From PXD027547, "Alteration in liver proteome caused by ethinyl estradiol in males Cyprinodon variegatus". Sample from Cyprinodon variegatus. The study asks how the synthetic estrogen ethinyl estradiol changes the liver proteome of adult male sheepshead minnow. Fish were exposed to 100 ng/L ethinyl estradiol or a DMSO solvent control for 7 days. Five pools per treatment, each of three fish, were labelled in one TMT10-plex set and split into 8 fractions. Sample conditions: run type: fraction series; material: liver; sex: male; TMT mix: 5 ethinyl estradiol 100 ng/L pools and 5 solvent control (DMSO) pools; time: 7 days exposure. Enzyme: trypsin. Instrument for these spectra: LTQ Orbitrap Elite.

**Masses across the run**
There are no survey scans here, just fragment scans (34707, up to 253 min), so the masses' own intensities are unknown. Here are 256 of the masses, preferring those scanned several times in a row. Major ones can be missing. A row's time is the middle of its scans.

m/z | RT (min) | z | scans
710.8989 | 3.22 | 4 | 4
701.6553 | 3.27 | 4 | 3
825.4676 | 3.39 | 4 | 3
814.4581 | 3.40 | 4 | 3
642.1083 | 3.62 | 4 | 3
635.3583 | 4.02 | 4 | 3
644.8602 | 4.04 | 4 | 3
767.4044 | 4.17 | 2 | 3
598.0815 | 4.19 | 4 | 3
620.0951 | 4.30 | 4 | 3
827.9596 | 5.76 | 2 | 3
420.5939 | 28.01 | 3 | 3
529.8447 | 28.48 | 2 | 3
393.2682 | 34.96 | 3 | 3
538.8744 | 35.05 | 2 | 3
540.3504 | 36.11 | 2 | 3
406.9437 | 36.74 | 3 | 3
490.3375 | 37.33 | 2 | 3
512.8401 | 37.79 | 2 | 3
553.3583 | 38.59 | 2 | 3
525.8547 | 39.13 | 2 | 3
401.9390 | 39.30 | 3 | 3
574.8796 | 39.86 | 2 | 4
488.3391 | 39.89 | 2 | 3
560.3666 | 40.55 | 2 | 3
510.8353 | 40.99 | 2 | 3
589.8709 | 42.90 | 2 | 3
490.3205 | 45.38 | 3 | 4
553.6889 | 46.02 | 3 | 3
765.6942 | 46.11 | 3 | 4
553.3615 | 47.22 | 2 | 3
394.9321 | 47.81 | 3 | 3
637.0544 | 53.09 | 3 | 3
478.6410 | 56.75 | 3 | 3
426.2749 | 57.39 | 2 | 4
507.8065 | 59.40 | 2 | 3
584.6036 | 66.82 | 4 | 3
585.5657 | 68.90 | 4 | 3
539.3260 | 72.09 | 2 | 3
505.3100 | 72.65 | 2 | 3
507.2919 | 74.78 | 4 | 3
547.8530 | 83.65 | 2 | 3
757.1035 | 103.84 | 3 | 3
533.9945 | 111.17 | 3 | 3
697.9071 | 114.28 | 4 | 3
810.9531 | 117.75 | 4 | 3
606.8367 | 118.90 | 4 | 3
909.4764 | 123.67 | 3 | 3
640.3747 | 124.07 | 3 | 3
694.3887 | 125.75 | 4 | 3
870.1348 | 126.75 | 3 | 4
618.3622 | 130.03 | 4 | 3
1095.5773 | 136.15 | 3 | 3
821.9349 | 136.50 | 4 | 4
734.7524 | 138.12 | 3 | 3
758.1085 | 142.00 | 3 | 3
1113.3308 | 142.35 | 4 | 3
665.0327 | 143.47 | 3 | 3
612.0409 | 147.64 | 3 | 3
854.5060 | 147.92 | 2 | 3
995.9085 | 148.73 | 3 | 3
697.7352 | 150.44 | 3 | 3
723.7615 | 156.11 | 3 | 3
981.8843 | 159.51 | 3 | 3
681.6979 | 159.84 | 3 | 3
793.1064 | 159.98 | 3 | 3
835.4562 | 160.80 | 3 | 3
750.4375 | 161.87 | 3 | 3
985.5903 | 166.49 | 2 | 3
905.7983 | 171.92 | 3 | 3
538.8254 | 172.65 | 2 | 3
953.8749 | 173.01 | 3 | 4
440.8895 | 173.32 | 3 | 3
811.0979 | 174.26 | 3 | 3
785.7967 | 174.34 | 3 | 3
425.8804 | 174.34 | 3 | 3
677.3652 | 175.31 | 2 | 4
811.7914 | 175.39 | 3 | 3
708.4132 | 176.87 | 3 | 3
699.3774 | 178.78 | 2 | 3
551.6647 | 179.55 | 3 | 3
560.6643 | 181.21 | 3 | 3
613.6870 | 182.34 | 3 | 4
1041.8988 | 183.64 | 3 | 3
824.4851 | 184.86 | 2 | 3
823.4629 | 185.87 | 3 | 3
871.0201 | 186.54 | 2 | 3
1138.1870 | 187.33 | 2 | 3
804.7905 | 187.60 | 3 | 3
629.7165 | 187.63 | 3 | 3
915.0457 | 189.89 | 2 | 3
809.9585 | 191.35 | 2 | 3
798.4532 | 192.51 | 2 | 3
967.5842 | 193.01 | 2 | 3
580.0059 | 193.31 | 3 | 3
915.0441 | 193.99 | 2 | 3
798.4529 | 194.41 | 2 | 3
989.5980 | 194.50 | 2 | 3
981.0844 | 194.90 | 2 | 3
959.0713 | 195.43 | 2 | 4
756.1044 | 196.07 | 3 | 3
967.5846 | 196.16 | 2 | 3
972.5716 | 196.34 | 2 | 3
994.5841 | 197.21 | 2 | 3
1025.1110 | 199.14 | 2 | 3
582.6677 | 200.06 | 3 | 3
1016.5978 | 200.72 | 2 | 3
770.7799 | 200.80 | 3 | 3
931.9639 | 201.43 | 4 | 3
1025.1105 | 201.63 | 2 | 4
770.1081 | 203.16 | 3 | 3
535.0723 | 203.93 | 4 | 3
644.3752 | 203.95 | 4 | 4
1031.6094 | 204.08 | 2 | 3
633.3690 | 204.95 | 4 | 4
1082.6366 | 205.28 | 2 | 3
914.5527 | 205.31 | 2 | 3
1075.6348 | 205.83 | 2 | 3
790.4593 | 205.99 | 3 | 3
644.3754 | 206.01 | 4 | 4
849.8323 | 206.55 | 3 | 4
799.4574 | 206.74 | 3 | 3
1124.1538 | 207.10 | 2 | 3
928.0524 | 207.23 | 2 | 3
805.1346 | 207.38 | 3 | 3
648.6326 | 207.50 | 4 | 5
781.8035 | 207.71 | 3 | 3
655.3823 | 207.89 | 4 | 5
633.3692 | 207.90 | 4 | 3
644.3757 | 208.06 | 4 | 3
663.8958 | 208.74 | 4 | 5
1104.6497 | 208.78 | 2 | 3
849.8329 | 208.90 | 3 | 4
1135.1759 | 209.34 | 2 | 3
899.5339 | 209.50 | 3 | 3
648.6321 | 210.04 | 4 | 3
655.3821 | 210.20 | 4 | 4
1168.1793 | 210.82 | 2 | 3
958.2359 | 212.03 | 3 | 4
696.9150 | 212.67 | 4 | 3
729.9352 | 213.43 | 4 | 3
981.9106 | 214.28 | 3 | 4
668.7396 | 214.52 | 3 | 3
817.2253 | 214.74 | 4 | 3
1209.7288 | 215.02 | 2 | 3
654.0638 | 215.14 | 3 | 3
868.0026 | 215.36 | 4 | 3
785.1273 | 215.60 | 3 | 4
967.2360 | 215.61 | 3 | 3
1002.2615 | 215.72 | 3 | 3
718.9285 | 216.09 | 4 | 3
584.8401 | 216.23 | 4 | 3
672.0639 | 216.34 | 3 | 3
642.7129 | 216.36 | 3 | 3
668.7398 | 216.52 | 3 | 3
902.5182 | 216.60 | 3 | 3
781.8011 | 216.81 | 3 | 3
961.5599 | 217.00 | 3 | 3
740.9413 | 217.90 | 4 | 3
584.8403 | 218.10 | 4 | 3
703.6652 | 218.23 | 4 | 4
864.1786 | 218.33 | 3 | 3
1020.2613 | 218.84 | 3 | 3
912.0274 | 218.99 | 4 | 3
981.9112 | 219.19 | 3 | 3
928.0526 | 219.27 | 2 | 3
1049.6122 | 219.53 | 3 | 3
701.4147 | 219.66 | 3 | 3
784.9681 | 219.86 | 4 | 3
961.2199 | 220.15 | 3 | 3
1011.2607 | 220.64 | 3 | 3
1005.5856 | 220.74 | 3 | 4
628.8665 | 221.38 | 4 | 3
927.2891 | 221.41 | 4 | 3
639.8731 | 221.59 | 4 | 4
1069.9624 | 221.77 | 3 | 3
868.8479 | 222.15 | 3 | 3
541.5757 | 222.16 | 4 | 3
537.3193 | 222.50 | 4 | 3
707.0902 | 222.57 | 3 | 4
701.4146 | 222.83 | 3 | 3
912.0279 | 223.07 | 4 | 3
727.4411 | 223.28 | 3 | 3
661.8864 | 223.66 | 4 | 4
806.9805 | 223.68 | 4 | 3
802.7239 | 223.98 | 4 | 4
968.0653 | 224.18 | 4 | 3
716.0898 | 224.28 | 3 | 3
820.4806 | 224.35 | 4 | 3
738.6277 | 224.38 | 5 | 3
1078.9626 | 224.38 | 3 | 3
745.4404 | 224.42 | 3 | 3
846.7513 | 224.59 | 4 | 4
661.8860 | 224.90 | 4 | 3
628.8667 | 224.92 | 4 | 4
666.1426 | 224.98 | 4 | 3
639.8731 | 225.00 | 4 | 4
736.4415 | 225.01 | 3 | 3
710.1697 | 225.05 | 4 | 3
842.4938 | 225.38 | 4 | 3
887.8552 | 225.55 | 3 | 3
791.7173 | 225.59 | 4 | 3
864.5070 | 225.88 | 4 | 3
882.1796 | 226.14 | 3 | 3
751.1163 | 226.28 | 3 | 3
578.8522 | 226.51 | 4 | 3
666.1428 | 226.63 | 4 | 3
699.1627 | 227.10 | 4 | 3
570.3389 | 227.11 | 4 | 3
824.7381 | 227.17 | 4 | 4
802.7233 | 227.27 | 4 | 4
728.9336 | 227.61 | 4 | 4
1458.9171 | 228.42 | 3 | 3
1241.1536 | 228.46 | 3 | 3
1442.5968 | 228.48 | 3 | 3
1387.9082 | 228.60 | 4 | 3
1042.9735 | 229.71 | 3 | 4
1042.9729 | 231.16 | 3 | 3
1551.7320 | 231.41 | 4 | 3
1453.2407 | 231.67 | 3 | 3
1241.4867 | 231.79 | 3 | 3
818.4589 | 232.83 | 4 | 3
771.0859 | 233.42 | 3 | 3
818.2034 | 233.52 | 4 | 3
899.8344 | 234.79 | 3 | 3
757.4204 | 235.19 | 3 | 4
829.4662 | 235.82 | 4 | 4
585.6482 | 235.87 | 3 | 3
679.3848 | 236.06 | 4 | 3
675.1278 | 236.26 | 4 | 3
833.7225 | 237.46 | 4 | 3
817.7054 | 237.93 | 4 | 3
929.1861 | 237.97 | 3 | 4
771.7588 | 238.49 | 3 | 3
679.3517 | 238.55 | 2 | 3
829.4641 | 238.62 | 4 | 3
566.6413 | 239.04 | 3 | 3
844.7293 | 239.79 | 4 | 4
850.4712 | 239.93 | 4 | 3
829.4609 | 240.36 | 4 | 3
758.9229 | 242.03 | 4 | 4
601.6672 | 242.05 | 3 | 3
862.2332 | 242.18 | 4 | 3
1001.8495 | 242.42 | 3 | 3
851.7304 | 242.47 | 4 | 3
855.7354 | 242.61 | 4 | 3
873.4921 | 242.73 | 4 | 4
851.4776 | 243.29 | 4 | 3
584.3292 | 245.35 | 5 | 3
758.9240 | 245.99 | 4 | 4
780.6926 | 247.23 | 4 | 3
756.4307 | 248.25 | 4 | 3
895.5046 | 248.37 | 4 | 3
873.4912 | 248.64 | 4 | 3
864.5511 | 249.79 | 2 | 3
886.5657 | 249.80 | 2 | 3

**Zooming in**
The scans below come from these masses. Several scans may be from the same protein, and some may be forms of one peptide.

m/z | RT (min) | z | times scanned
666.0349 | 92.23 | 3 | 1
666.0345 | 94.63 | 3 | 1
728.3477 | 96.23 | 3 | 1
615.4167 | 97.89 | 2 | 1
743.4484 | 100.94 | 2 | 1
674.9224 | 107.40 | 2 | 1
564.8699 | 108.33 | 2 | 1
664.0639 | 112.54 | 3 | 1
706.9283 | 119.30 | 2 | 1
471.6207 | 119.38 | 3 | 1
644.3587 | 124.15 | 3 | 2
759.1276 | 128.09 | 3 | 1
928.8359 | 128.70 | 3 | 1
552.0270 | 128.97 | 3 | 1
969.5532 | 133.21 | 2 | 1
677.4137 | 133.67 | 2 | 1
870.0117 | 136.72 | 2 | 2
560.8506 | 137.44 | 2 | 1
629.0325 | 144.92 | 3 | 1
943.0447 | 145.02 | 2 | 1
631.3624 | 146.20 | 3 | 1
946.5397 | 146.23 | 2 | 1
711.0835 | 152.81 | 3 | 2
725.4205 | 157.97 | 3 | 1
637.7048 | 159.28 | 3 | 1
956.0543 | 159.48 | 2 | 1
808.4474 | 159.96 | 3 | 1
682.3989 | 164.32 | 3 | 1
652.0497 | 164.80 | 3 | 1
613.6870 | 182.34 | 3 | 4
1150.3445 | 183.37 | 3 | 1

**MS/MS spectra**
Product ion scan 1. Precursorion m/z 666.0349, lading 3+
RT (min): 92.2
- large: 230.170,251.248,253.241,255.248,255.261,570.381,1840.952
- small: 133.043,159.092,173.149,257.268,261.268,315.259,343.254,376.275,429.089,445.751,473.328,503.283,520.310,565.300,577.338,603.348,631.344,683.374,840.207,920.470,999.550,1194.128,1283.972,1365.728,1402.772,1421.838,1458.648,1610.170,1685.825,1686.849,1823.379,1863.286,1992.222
Peptide: [+229.1629]-LC[+57.0215]QPN[+0.9840]GSWRPPPK[+229.1629]
P(correct): 0.90
Protein: C3/C5 convertase (A0A3Q2CA44)
Fragment ions:
mz,ion
376.275,y1
473.328,y2
570.381,y3
577.338,y8++
683.374,y10++
343.254,b1
503.283,b2
631.344,b3
315.259,a1
603.348,a3
133.043,imm. C(cam)
159.092,imm. W
230.170,cleaved tag

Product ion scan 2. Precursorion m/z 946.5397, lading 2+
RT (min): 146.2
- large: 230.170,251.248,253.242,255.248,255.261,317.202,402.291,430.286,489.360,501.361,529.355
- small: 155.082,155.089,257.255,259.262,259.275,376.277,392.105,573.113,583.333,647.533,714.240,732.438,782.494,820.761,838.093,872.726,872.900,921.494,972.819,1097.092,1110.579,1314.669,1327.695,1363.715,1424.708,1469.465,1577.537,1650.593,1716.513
Peptide: [+229.1629]-SLVPGVFC[+57.0215]AGADLK[+229.1629]
P(correct): 0.99
Protein: Enoyl CoA hydratase domain containing 2 (A0A3Q2DEJ4)
Fragment ions:
mz,ion
376.277,y1
489.360,y2
732.438,y5
1110.579,y8
1363.715,y11
317.202,b1
430.286,b2
529.355,b3
782.494,b6
402.291,a2
501.361,a3
230.170,cleaved tag

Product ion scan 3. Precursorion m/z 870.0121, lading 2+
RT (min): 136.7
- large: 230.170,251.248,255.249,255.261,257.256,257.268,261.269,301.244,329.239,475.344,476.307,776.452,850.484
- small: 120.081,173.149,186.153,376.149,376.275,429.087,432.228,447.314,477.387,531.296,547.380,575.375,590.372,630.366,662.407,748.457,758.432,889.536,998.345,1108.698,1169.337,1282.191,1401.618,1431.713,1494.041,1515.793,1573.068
Peptide: [+229.1629]-VFVSNIPYDVK[+229.1629]
P(correct): 0.99
Protein: Heterogeneous nuclear ribonucleoprotein M (A0A3Q2DFE2)
Fragment ions:
mz,ion
376.275,y1
475.344,y2
590.372,y3
850.484,y5
329.239,b1
476.307,b2
575.375,b3
662.407,b4
776.452,b5
889.536,b6
301.244,a1
547.380,a3
748.457,a5
376.149,internal-PYD
120.081,imm. F
230.170,cleaved tag

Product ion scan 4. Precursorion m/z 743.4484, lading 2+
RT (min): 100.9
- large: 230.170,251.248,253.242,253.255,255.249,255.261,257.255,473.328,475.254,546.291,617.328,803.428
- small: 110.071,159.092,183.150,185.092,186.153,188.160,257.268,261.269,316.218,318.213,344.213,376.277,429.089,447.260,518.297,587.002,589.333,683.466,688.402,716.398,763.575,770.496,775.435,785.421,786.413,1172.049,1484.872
Peptide: [+229.1629]-NMAAVSPIPK[+229.1629]
P(correct): 0.99
Protein: Drebrin 1 (A0A3Q2G3L2)
Fragment ions:
mz,ion
376.277,y1
473.328,y2
683.466,y4
770.496,y5
344.213,b1
475.254,b2
546.291,b3
617.328,b4
716.398,b5
803.428,b6
785.421,b6-H2O
316.218,a1
447.260,a2
518.297,a3
589.333,a4
688.402,a5
775.435,a6
185.092,internal-SP
230.170,cleaved tag

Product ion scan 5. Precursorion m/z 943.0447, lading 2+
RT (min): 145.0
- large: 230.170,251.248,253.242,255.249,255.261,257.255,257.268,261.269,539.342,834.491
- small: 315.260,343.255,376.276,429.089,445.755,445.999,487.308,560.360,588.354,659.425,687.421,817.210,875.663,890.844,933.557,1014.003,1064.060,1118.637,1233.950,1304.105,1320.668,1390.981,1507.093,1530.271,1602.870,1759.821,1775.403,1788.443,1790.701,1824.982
Peptide: [+229.1629]-IGSTVFVANLDYK[+229.1629]
P(correct): 0.99
Protein: Heterogeneous nuclear ribonucleoprotein M (A0A3Q2DFE2)
Fragment ions:
mz,ion
376.276,y1
539.342,y2
343.255,b1
487.308,b3
588.354,b4
687.421,b5
834.491,b6
933.557,b7
1118.637,b9
315.260,a1
560.360,a4
659.425,a5
230.170,cleaved tag

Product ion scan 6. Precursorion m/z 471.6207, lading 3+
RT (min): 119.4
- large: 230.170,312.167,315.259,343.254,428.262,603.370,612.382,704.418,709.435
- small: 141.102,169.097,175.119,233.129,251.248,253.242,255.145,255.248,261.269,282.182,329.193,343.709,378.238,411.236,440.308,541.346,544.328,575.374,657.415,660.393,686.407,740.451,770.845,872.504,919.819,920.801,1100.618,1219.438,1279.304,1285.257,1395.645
Peptide: [+229.1629]-IPYTPAIVGPR
P(correct): 0.99
Protein: UDP-glucose 6-dehydrogenase (A0A3Q2DVF3)
Fragment ions:
mz,ion
175.119,y1
329.193,y3
428.262,y4
541.346,y5
612.382,y6
709.435,y7
343.254,b1
440.308,b2
603.370,b3
704.418,b4
872.504,b6
255.145,y2-NH3
312.167,y3-NH3
411.236,y4-NH3
686.407,b4-H2O
315.259,a1
575.374,a3
141.102,internal-PA-CO
169.097,internal-PA
282.182,internal-PAI
230.170,cleaved tag

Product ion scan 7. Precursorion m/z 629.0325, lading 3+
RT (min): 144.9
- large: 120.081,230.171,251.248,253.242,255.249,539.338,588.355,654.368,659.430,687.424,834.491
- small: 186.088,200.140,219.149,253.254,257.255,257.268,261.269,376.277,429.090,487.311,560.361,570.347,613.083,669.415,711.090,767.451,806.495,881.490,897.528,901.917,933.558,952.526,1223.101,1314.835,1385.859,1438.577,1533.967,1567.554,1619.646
Same neutral mass as scan 5, at another charge and at about the same time. Shared peaks include that scan's b3, b4, b5, b6, b7, y1 and y2.
Peptide: [+229.1629]-IGSTVFVANLDYK[+229.1629]
P(correct): 0.99
Protein: Heterogeneous nuclear ribonucleoprotein M (A0A3Q2DFE2)
Fragment ions:
mz,ion
376.277,y1
539.338,y2
654.368,y3
767.451,y4
881.490,y5
952.526,y6
487.311,b3
588.355,b4
687.424,b5
834.491,b6
933.558,b7
570.347,b4-H2O
669.415,b5-H2O
560.361,a4
659.430,a5
806.495,a6
186.088,internal-AN
120.081,imm. F
230.171,cleaved tag

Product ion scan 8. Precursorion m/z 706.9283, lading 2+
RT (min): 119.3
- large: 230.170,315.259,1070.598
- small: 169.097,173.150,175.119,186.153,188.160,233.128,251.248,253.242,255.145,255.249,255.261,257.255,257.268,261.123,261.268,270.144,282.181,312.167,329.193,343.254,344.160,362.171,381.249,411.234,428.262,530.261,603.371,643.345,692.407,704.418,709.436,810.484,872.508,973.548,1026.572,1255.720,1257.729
Same neutral mass as scan 6, in a different charge state and at about the same time. The peaks in common include that scan's b1, b3, b4, b6, y1, y3, y4 and y7.
Peptide: [+229.1629]-IPYTPAIVGPR
P(correct): 0.99
Protein: UDP-glucose 6-dehydrogenase (A0A3Q2DVF3)
Fragment ions:
mz,ion
175.119,y1
329.193,y3
428.262,y4
709.436,y7
810.484,y8
973.548,y9
1070.598,y10
343.254,b1
603.371,b3
704.418,b4
872.508,b6
255.145,y2-NH3
312.167,y3-NH3
411.234,y4-NH3
692.407,y7-NH3
315.259,a1
270.144,internal-TPA
282.181,internal-PAI
344.160,internal-PYT-H2O
362.171,internal-PYT
381.249,internal-PAIV
530.261,internal-PYTPA
643.345,internal-PYTPAI
230.170,cleaved tag

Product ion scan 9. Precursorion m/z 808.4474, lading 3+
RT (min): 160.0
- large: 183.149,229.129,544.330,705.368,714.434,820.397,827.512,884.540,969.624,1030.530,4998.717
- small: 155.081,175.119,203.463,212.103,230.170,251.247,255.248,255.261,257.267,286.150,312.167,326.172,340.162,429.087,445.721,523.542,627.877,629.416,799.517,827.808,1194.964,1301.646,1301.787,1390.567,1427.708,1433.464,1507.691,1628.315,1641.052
Peptide: [+229.1629]-GLSGIGLGLGPGGQPIDATMLNR
P(correct): 0.90
Protein: Heterogeneous nuclear ribonucleoprotein M (A0A3Q2DFE2)
Fragment ions:
mz,ion
175.119,y1
705.368,y6
820.397,y7
1030.530,y9
544.330,b4
714.434,b6
827.512,b7
884.540,b8
799.517,a7
155.081,internal-GP
212.103,internal-GPG
326.172,internal-PID
340.162,internal-PGGQ
230.170,cleaved tag

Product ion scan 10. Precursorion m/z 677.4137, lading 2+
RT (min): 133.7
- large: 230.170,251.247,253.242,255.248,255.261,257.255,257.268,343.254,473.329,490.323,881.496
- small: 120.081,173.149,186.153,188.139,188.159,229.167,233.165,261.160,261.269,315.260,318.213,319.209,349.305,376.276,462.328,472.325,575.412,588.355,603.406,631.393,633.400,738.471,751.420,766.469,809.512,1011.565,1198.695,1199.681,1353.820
Peptide: [+229.1629]-LFIYDPK[+229.1629]
P(correct): 0.99
Protein: UDP-glucose 6-dehydrogenase (A0A3Q2DVF3)
Fragment ions:
mz,ion
376.276,y1
473.329,y2
588.355,y3
751.420,y4
1011.565,y6
343.254,b1
490.323,b2
603.406,b3
766.469,b4
881.496,b5
315.260,a1
462.328,a2
575.412,a3
738.471,a4
1353.820,p
120.081,imm. F
230.170,cleaved tag

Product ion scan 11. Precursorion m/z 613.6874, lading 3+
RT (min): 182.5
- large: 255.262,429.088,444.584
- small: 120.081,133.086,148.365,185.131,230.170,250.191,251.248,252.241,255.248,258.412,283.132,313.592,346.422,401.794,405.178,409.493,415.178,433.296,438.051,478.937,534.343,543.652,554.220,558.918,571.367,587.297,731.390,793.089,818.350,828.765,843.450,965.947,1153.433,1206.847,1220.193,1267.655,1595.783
Peptide: [+229.1629]-IIDC[+57.0215]LFNTVTGK[+229.1629]
P(correct): 0.90
Protein: UDP-glucose 6-dehydrogenase (A0A3Q2DVF3)
Fragment ions:
mz,ion
433.296,y2
534.343,y3
571.367,b3
731.390,b4
120.081,imm. F
230.170,cleaved tag

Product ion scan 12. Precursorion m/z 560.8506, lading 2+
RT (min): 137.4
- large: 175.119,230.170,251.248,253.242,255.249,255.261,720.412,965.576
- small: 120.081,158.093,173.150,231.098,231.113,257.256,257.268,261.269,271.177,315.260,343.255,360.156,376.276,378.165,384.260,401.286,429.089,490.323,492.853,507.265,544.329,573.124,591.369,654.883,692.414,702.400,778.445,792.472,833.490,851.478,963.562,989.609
Peptide: [+229.1629]-IFTELIR
P(correct): 0.50
Not ruled out: [+229.1629]-LFTELLR (prob. 0.50)
The sequence fits with Ile and with Leu.
Protein: Tripartite motif-containing protein 16-like (A0A3Q2FRB3)
Fragment ions (best match):
mz,ion
175.119,y1
401.286,y3
778.445,y6
343.255,b1
490.323,b2
591.369,b3
720.412,b4
833.490,b5
158.093,y1-NH3
271.177,y2-NH3
384.260,y3-NH3
702.400,b4-H2O
315.260,a1
692.414,a4
360.156,internal-FTE-H2O
378.165,internal-FTE
120.081,imm. F
230.170,cleaved tag

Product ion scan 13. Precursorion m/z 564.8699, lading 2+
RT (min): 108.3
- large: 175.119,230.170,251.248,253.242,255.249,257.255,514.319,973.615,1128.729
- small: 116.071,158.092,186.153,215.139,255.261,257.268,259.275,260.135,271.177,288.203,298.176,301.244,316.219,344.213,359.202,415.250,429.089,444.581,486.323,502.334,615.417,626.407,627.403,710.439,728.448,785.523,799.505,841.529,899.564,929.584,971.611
Peptide: [+229.1629]-NAVITLIR
P(correct): 0.99
Protein: C3/C5 convertase (A0A3Q2CA44)
Fragment ions:
mz,ion
175.119,y1
288.203,y2
502.334,y4
615.417,y5
785.523,y7
344.213,b1
415.250,b2
514.319,b3
627.403,b4
728.448,b5
841.529,b6
158.092,y1-NH3
271.177,y2-NH3
710.439,b5-H2O
316.219,a1
486.323,a3
1128.729,p
230.170,cleaved tag

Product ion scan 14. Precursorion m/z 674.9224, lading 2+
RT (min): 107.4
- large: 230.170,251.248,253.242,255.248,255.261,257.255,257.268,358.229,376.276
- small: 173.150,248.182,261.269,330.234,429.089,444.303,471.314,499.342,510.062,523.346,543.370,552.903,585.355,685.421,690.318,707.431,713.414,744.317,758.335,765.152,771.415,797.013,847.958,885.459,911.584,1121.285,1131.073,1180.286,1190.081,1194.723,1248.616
Peptide: [+229.1629]-QINQIFK[+229.1629]
P(correct): 0.80
Protein: Transcription factor CP2 (A0A3Q2E710), if the peptide is right
Fragment ions:
mz,ion
376.276,y1
523.346,y2
358.229,b1
471.314,b2
585.355,b3
713.414,b4
330.234,a1
685.421,a4
230.170,cleaved tag

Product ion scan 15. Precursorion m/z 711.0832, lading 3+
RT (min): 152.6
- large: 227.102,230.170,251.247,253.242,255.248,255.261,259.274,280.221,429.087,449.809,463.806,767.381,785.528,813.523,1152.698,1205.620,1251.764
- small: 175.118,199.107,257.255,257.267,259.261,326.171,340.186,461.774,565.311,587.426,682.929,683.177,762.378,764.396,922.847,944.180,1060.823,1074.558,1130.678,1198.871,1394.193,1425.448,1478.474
Peptide: [+229.1629]-K[+229.1629]PELPEVIAMLNYR
P(correct): 0.99
Protein: Catenin (cadherin-associated protein), delta 1 (A0A3Q2DMM1)
Fragment ions:
mz,ion
175.118,y1
565.311,y4
767.381,y6
1205.620,y10
587.426,b1
813.523,b3
463.806,b4++
1152.698,b6
1251.764,b7
682.929,b8++
764.396,y13-NH3++
785.528,a3
199.107,internal-PE-CO
227.102,internal-PE
326.171,internal-PEV
340.186,internal-PEL
230.170,cleaved tag

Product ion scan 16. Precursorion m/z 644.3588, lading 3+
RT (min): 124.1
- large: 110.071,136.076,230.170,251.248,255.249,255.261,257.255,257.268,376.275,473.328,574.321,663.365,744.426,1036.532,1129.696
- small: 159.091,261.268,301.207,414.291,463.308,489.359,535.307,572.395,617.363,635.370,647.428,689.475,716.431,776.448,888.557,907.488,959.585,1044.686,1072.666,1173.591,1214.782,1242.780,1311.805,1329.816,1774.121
Peptide: [+229.1629]-ALC[+57.0215]AVYEHWVPK[+229.1629]
P(correct): 0.99
Protein: UDP-glucose 6-dehydrogenase (A0A3Q2DVF3)
Fragment ions:
mz,ion
376.275,y1
473.328,y2
572.395,y3
301.207,b1
414.291,b2
574.321,b3
744.426,b5
907.488,b6
1036.532,b7
1173.591,b8
716.431,a5
110.071,imm. H
136.076,imm. Y
159.091,imm. W
230.170,cleaved tag
Probable co-eluting peptide: [+229.1629]-VK[+229.1629]SDALGISLIK[+229.1629]/3 at m/z 644.42, with y2 489.359, y4 689.475, b4 888.557, b5 959.585, b7 1129.696, b8 1242.780, b9 1329.816

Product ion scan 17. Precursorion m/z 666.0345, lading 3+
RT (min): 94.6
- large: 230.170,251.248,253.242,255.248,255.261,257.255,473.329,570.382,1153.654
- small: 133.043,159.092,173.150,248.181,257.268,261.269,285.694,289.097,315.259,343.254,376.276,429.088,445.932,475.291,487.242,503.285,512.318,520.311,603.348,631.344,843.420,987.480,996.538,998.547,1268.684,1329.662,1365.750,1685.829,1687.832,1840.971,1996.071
The same precursor as scan 1, but 2 min later. Shared peaks include scan 1's b1, b2, b3, y1, y2 and y3.
Peptide: [+229.1629]-LC[+57.0215]QPN[+0.9840]GSWRPPPK[+229.1629]
P(correct): 0.99
Protein: C3/C5 convertase (A0A3Q2CA44)
Fragment ions:
mz,ion
376.276,y1
473.329,y2
570.382,y3
285.694,y3++
1268.684,y9
1365.750,y10
343.254,b1
503.285,b2
631.344,b3
843.420,b5
987.480,b7
1329.662,b9
315.259,a1
475.291,a2
603.348,a3
998.547,p++
487.242,internal-GSWR
133.043,imm. C(cam)
159.092,imm. W
230.170,cleaved tag

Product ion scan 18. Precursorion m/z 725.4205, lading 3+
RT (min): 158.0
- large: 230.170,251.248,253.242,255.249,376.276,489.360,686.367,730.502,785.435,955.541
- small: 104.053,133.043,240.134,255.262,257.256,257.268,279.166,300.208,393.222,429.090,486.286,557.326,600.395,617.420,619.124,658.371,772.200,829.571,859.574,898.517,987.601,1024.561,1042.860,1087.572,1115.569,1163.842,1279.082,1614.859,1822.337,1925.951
Peptide: [+229.1629]-QQAEVLGC[+57.0215]MVVIQLK[+229.1629]
P(correct): 0.99
Protein: Adenine phosphoribosyltransferase (A0A3Q2CGX3)
Fragment ions:
mz,ion
376.276,y1
489.360,y2
617.420,y3
730.502,y4
829.571,y5
486.286,b2
557.326,b3
686.367,b4
785.435,b5
898.517,b6
955.541,b7
1115.569,b8
600.395,y3-NH3
658.371,a4
1087.572,a8
104.053,imm. M
133.043,imm. C(cam)
230.170,cleaved tag

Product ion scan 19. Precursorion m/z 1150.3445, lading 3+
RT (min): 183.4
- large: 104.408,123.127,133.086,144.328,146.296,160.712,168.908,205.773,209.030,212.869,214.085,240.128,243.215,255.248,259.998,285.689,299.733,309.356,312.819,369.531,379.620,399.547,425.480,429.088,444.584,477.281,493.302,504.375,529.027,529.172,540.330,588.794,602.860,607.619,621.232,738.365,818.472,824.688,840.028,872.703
Peptide: unidentified

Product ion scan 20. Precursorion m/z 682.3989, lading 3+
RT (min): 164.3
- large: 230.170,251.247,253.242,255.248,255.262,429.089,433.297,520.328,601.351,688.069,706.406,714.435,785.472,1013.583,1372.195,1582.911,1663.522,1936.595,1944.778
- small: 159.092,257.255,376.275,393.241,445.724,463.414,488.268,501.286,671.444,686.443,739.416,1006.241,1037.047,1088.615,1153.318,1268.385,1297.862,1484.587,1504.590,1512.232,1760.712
Peptide: [+229.1629]-NSGIIAIDNVLWSGK[+229.1629]
P(correct): 0.99
Protein: Catechol-O-methyltransferase domain containing 1 (A0A3Q2D5G2)
Fragment ions:
mz,ion
376.275,y1
433.297,y2
520.328,y3
706.406,y4
488.268,b3
601.351,b4
714.435,b5
785.472,b6
1013.583,b8
686.443,a5
159.092,imm. W
230.170,cleaved tag

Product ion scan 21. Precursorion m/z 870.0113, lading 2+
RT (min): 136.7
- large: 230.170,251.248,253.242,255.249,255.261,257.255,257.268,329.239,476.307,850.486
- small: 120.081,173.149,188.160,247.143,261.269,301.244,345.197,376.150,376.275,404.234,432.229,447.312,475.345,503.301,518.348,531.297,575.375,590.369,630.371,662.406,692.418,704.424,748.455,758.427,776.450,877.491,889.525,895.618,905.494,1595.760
The same precursor as scan 3 and at about the same time. Recurring here: that scan's b2, b3, b4, b5, y1, y2, y3 and y5.
Peptide: [+229.1629]-VFVSNIPYDVK[+229.1629]
P(correct): 0.99
Protein: Heterogeneous nuclear ribonucleoprotein M (A0A3Q2DFE2)
Fragment ions:
mz,ion
376.275,y1
475.345,y2
590.369,y3
850.486,y5
329.239,b1
476.307,b2
575.375,b3
662.406,b4
776.450,b5
301.244,a1
748.455,a5
376.150,internal-PYD
120.081,imm. F
230.170,cleaved tag

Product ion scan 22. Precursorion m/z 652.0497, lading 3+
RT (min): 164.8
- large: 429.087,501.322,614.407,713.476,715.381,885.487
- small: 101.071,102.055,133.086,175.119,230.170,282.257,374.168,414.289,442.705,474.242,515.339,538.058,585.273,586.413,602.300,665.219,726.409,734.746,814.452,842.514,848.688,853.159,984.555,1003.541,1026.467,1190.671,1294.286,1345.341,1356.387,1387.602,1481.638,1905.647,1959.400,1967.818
Peptide: [+229.1629]-LASIVEQVAVLQNQGR
P(correct): 0.99
Protein: Delta-1-pyrroline-5-carboxylate synthase (A0A3Q2GMN9)
Fragment ions:
mz,ion
175.119,y1
474.242,y4
602.300,y5
715.381,y6
814.452,y7
885.487,y8
984.555,y9
414.289,b2
501.322,b3
614.407,b4
713.476,b5
842.514,b6
585.273,y5-NH3
586.413,a4
101.071,imm. Q
102.055,imm. E
230.170,cleaved tag

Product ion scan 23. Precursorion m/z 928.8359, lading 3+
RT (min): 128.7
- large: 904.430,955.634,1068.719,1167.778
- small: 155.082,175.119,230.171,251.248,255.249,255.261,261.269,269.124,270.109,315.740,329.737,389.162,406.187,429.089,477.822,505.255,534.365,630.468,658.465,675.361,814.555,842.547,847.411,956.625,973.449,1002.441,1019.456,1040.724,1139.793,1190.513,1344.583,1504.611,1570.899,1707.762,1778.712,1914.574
Peptide: none found

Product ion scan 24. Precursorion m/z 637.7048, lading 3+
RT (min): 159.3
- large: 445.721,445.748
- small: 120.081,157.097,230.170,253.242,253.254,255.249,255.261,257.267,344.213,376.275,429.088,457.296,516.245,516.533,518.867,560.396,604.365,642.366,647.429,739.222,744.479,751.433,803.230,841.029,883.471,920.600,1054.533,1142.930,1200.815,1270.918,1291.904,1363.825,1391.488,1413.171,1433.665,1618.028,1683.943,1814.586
Peptide: [+229.1629]-NLFFSTDIPSAIK[+229.1629]
P(correct): 0.99
Protein: UDP-glucose 6-dehydrogenase (A0A3Q2DVF3)
Fragment ions:
mz,ion
376.275,y1
560.396,y3
647.429,y4
744.479,y5
344.213,b1
457.296,b2
604.365,b3
751.433,b4
1054.533,b7
120.081,imm. F
230.170,cleaved tag

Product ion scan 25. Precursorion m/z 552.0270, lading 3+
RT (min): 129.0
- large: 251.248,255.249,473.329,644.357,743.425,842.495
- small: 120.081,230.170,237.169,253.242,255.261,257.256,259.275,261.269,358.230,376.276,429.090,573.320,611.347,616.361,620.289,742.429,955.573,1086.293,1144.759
Peptide: [+229.1629]-QSAGAVVIILPK[+229.1629]
P(correct): 0.99
Protein: BOS complex subunit NCLN (A0A3Q2G5M2)
Fragment ions:
mz,ion
376.276,y1
473.329,y2
237.169,y2++
358.230,b1
573.320,b4
644.357,b5
743.425,b6
842.495,b7
955.573,b8
616.361,a5
230.170,cleaved tag

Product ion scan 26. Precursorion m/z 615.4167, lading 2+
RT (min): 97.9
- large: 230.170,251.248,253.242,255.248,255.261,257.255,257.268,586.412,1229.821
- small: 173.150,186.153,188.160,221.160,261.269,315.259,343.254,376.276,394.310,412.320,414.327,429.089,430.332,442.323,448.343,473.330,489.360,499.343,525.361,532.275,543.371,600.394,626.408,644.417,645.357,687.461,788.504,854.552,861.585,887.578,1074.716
Peptide: [+229.1629]-IVTTPIK[+229.1629]
P(correct): 0.95
Protein: Drebrin 1 (A0A3Q2G3L2)
Fragment ions:
mz,ion
376.276,y1
489.360,y2
586.412,y3
687.461,y4
788.504,y5
887.578,y6
343.254,b1
442.323,b2
543.371,b3
644.417,b4
854.552,b6
525.361,b3-H2O
626.408,b4-H2O
315.259,a1
414.327,a2
1229.821,p
230.170,cleaved tag

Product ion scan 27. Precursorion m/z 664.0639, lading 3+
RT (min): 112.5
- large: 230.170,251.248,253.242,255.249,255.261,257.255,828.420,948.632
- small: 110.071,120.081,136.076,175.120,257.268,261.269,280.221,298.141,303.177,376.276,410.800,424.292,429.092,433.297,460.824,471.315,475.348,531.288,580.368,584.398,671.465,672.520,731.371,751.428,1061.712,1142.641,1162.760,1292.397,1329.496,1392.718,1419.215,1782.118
Peptide: [+229.1629]-K[+229.1629]IFTLTPAEVEQR
P(correct): 0.99
Protein: Sorting nexin-17 (A0A3Q2EL19)
Fragment ions:
mz,ion
175.120,y1
303.177,y2
531.288,y4
731.371,y6
828.420,y7
424.292,b3++
948.632,b4
1061.712,b5
1162.760,b6
672.520,a2
298.141,internal-PAE
120.081,imm. F
230.170,cleaved tag

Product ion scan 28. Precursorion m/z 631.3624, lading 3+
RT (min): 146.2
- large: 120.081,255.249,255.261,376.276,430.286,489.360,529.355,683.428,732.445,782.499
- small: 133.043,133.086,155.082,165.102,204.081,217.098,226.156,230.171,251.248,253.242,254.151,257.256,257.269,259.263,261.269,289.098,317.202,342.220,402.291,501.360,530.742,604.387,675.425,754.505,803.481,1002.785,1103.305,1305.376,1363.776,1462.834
The same neutral mass as scan 2, in a different charge state and at about the same time. Shared peaks include that scan's b1, b2, b3, b6, y1, y2 and y5.
Peptide: [+229.1629]-SLVPGVFC[+57.0215]AGADLK[+229.1629]
P(correct): 0.99
Protein: Enoyl CoA hydratase domain containing 2 (A0A3Q2DEJ4)
Fragment ions:
mz,ion
376.276,y1
489.360,y2
604.387,y3
675.425,y4
732.445,y5
803.481,y6
317.202,b1
430.286,b2
529.355,b3
683.428,b5
782.499,b6
402.291,a2
501.360,a3
754.505,a6
155.082,internal-PG
254.151,internal-VPG
289.098,internal-C[+57.0215]AG
120.081,imm. F
133.043,imm. C(cam)
230.171,cleaved tag

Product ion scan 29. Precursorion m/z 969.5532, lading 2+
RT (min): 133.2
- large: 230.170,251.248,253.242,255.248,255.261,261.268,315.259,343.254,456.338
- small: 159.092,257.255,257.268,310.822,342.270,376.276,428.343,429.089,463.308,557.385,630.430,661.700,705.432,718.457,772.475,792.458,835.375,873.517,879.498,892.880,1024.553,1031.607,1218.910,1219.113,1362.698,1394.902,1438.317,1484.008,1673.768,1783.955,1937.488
Peptide: [+229.1629]-IITTNTWSSELSK[+229.1629]
P(correct): 0.99
Protein: UDP-glucose 6-dehydrogenase (A0A3Q2DVF3)
Fragment ions:
mz,ion
376.276,y1
463.308,y2
705.432,y4
792.458,y5
879.498,y6
343.254,b1
456.338,b2
557.385,b3
772.475,b5
873.517,b6
1362.698,b10
315.259,a1
428.343,a2
159.092,imm. W
230.170,cleaved tag

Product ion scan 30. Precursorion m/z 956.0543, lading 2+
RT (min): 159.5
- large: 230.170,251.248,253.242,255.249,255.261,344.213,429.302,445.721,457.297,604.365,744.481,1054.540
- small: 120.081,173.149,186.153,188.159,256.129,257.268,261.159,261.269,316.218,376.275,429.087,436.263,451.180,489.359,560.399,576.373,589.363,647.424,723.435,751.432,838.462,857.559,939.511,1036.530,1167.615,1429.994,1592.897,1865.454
The same neutral mass as scan 24, in a different charge state and at about the same time. Shared peaks include scan 24's b2, b3, b4, b7, y1, y3, y4 and y5.
Peptide: [+229.1629]-NLFFSTDIPSAIK[+229.1629]
P(correct): 0.99
Protein: UDP-glucose 6-dehydrogenase (A0A3Q2DVF3)
Fragment ions:
mz,ion
376.275,y1
489.359,y2
560.399,y3
647.424,y4
744.481,y5
857.559,y6
344.213,b1
457.297,b2
604.365,b3
751.432,b4
838.462,b5
939.511,b6
1054.540,b7
1167.615,b8
1036.530,b7-H2O
316.218,a1
429.302,a2
576.373,a3
723.435,a4
256.129,internal-PSA
261.159,internal-LF
451.180,internal-FSTD
120.081,imm. F
230.170,cleaved tag

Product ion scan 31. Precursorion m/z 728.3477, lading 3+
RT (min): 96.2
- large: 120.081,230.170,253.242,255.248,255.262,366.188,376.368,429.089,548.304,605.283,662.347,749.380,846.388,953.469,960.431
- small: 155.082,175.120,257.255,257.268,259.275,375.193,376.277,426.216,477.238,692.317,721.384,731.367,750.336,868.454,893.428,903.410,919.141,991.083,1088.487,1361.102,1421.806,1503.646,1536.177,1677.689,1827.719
Peptide: [+229.1629]-GFGGNSFGAAGAGGPGSGGANMR
P(correct): 0.99
Protein: Heterogeneous nuclear ribonucleoprotein M (A0A3Q2DFE2)
Fragment ions:
mz,ion
175.120,y1
605.283,y6
692.317,y7
846.388,y9
903.410,y10
960.431,y11
1088.487,y13
548.304,b4
662.347,b5
749.380,b6
953.469,b8
731.367,b6-H2O
721.384,a6
155.082,internal-GP
120.081,imm. F
230.170,cleaved tag

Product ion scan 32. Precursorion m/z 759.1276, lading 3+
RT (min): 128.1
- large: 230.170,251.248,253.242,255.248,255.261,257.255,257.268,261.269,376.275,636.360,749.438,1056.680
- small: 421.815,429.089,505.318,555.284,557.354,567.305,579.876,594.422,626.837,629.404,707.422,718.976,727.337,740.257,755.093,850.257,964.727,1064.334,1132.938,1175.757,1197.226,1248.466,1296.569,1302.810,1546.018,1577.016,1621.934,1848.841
Peptide: [+229.1629]-LK[+229.1629]GIADTQQLIMEK[+229.1629]
P(correct): 0.90
Protein: Kynurenine/alpha-aminoadipate aminotransferase, mitochondrial (A0A3Q2FW11)
Fragment ions:
mz,ion
376.275,y1
505.318,y2
636.360,y3
749.438,y4
1056.680,b6
707.422,b9++
230.170,cleaved tag

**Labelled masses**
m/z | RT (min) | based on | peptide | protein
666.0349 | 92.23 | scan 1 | [+229.1629]-LC[+57.0215]QPN[+0.9840]GSWRPPPK[+229.1629] | C3/C5 convertase (A0A3Q2CA44)
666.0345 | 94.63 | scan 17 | [+229.1629]-LC[+57.0215]QPN[+0.9840]GSWRPPPK[+229.1629] | C3/C5 convertase (A0A3Q2CA44)
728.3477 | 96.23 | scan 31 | [+229.1629]-GFGGNSFGAAGAGGPGSGGANMR | Heterogeneous nuclear ribonucleoprotein M (A0A3Q2DFE2)
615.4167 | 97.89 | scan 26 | [+229.1629]-IVTTPIK[+229.1629] | Drebrin 1 (A0A3Q2G3L2)
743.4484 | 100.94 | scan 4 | [+229.1629]-NMAAVSPIPK[+229.1629] | Drebrin 1 (A0A3Q2G3L2)
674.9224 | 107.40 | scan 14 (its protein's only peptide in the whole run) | [+229.1629]-QINQIFK[+229.1629] (uncertain) | Transcription factor CP2 (A0A3Q2E710), if the peptide is right (rests on one peptide)
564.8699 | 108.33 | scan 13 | [+229.1629]-NAVITLIR | C3/C5 convertase (A0A3Q2CA44)
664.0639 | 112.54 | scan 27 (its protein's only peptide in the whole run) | [+229.1629]-K[+229.1629]IFTLTPAEVEQR | Sorting nexin-17 (A0A3Q2EL19) (rests on one peptide)
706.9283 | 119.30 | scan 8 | [+229.1629]-IPYTPAIVGPR | UDP-glucose 6-dehydrogenase (A0A3Q2DVF3)
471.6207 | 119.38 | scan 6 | [+229.1629]-IPYTPAIVGPR | UDP-glucose 6-dehydrogenase (A0A3Q2DVF3)
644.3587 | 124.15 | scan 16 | [+229.1629]-ALC[+57.0215]AVYEHWVPK[+229.1629] | UDP-glucose 6-dehydrogenase (A0A3Q2DVF3)
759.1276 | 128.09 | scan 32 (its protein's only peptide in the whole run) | [+229.1629]-LK[+229.1629]GIADTQQLIMEK[+229.1629] | Kynurenine/alpha-aminoadipate aminotransferase, mitochondrial (A0A3Q2FW11) (rests on one peptide)
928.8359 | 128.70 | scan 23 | no label | -
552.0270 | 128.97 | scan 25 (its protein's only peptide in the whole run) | [+229.1629]-QSAGAVVIILPK[+229.1629] | BOS complex subunit NCLN (A0A3Q2G5M2) (rests on one peptide)
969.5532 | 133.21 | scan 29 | [+229.1629]-IITTNTWSSELSK[+229.1629] | UDP-glucose 6-dehydrogenase (A0A3Q2DVF3)
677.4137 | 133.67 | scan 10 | [+229.1629]-LFIYDPK[+229.1629] | UDP-glucose 6-dehydrogenase (A0A3Q2DVF3)
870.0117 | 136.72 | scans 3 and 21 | [+229.1629]-VFVSNIPYDVK[+229.1629] | Heterogeneous nuclear ribonucleoprotein M (A0A3Q2DFE2)
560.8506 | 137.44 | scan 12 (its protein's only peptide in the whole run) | [+229.1629]-IFTELIR (I or L uncertain) | Tripartite motif-containing protein 16-like (A0A3Q2FRB3) (rests on one peptide)
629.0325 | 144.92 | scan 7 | [+229.1629]-IGSTVFVANLDYK[+229.1629] | Heterogeneous nuclear ribonucleoprotein M (A0A3Q2DFE2)
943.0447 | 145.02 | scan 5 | [+229.1629]-IGSTVFVANLDYK[+229.1629] | Heterogeneous nuclear ribonucleoprotein M (A0A3Q2DFE2)
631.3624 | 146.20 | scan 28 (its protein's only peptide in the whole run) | [+229.1629]-SLVPGVFC[+57.0215]AGADLK[+229.1629] | Enoyl CoA hydratase domain containing 2 (A0A3Q2DEJ4) (rests on one peptide)
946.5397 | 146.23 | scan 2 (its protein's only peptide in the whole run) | [+229.1629]-SLVPGVFC[+57.0215]AGADLK[+229.1629] | Enoyl CoA hydratase domain containing 2 (A0A3Q2DEJ4) (rests on one peptide)
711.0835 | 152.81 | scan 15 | [+229.1629]-K[+229.1629]PELPEVIAMLNYR | Catenin (cadherin-associated protein), delta 1 (A0A3Q2DMM1)
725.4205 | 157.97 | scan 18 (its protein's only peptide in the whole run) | [+229.1629]-QQAEVLGC[+57.0215]MVVIQLK[+229.1629] | Adenine phosphoribosyltransferase (A0A3Q2CGX3) (rests on one peptide)
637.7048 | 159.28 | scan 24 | [+229.1629]-NLFFSTDIPSAIK[+229.1629] | UDP-glucose 6-dehydrogenase (A0A3Q2DVF3)
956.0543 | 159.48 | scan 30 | [+229.1629]-NLFFSTDIPSAIK[+229.1629] | UDP-glucose 6-dehydrogenase (A0A3Q2DVF3)
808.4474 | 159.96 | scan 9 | [+229.1629]-GLSGIGLGLGPGGQPIDATMLNR | Heterogeneous nuclear ribonucleoprotein M (A0A3Q2DFE2)
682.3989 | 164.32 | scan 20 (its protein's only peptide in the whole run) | [+229.1629]-NSGIIAIDNVLWSGK[+229.1629] | Catechol-O-methyltransferase domain containing 1 (A0A3Q2D5G2) (rests on one peptide)
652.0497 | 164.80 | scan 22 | [+229.1629]-LASIVEQVAVLQNQGR | Delta-1-pyrroline-5-carboxylate synthase (A0A3Q2GMN9)
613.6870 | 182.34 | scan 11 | [+229.1629]-IIDC[+57.0215]LFNTVTGK[+229.1629] | UDP-glucose 6-dehydrogenase (A0A3Q2DVF3)
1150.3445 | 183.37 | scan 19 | no label | -

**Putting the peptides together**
- Scans 1, 13 and 17: 2 peptides of C3/C5 convertase (A0A3Q2CA44). These scans cover residues 68-80 and 277-284 of its 760 residues.
- Scans 3, 5, 7, 9, 21 and 31: 4 peptides of Heterogeneous nuclear ribonucleoprotein M (A0A3Q2DFE2). These scans cover residues 62-72, 216-228, 313-335 and 587-609 of its 689 residues.
- Scans 4 and 26: 2 peptides of Drebrin 1 (A0A3Q2G3L2). These scans cover residues 260-276 of its 507 residues.
- Scans 6, 8, 10, 11, 16, 24, 29 and 30: 6 peptides of UDP-glucose 6-dehydrogenase (A0A3Q2DVF3). These scans cover residues 68-80, 194-205, 208-220, 318-329, 364-370 and 473-483 of its 496 residues.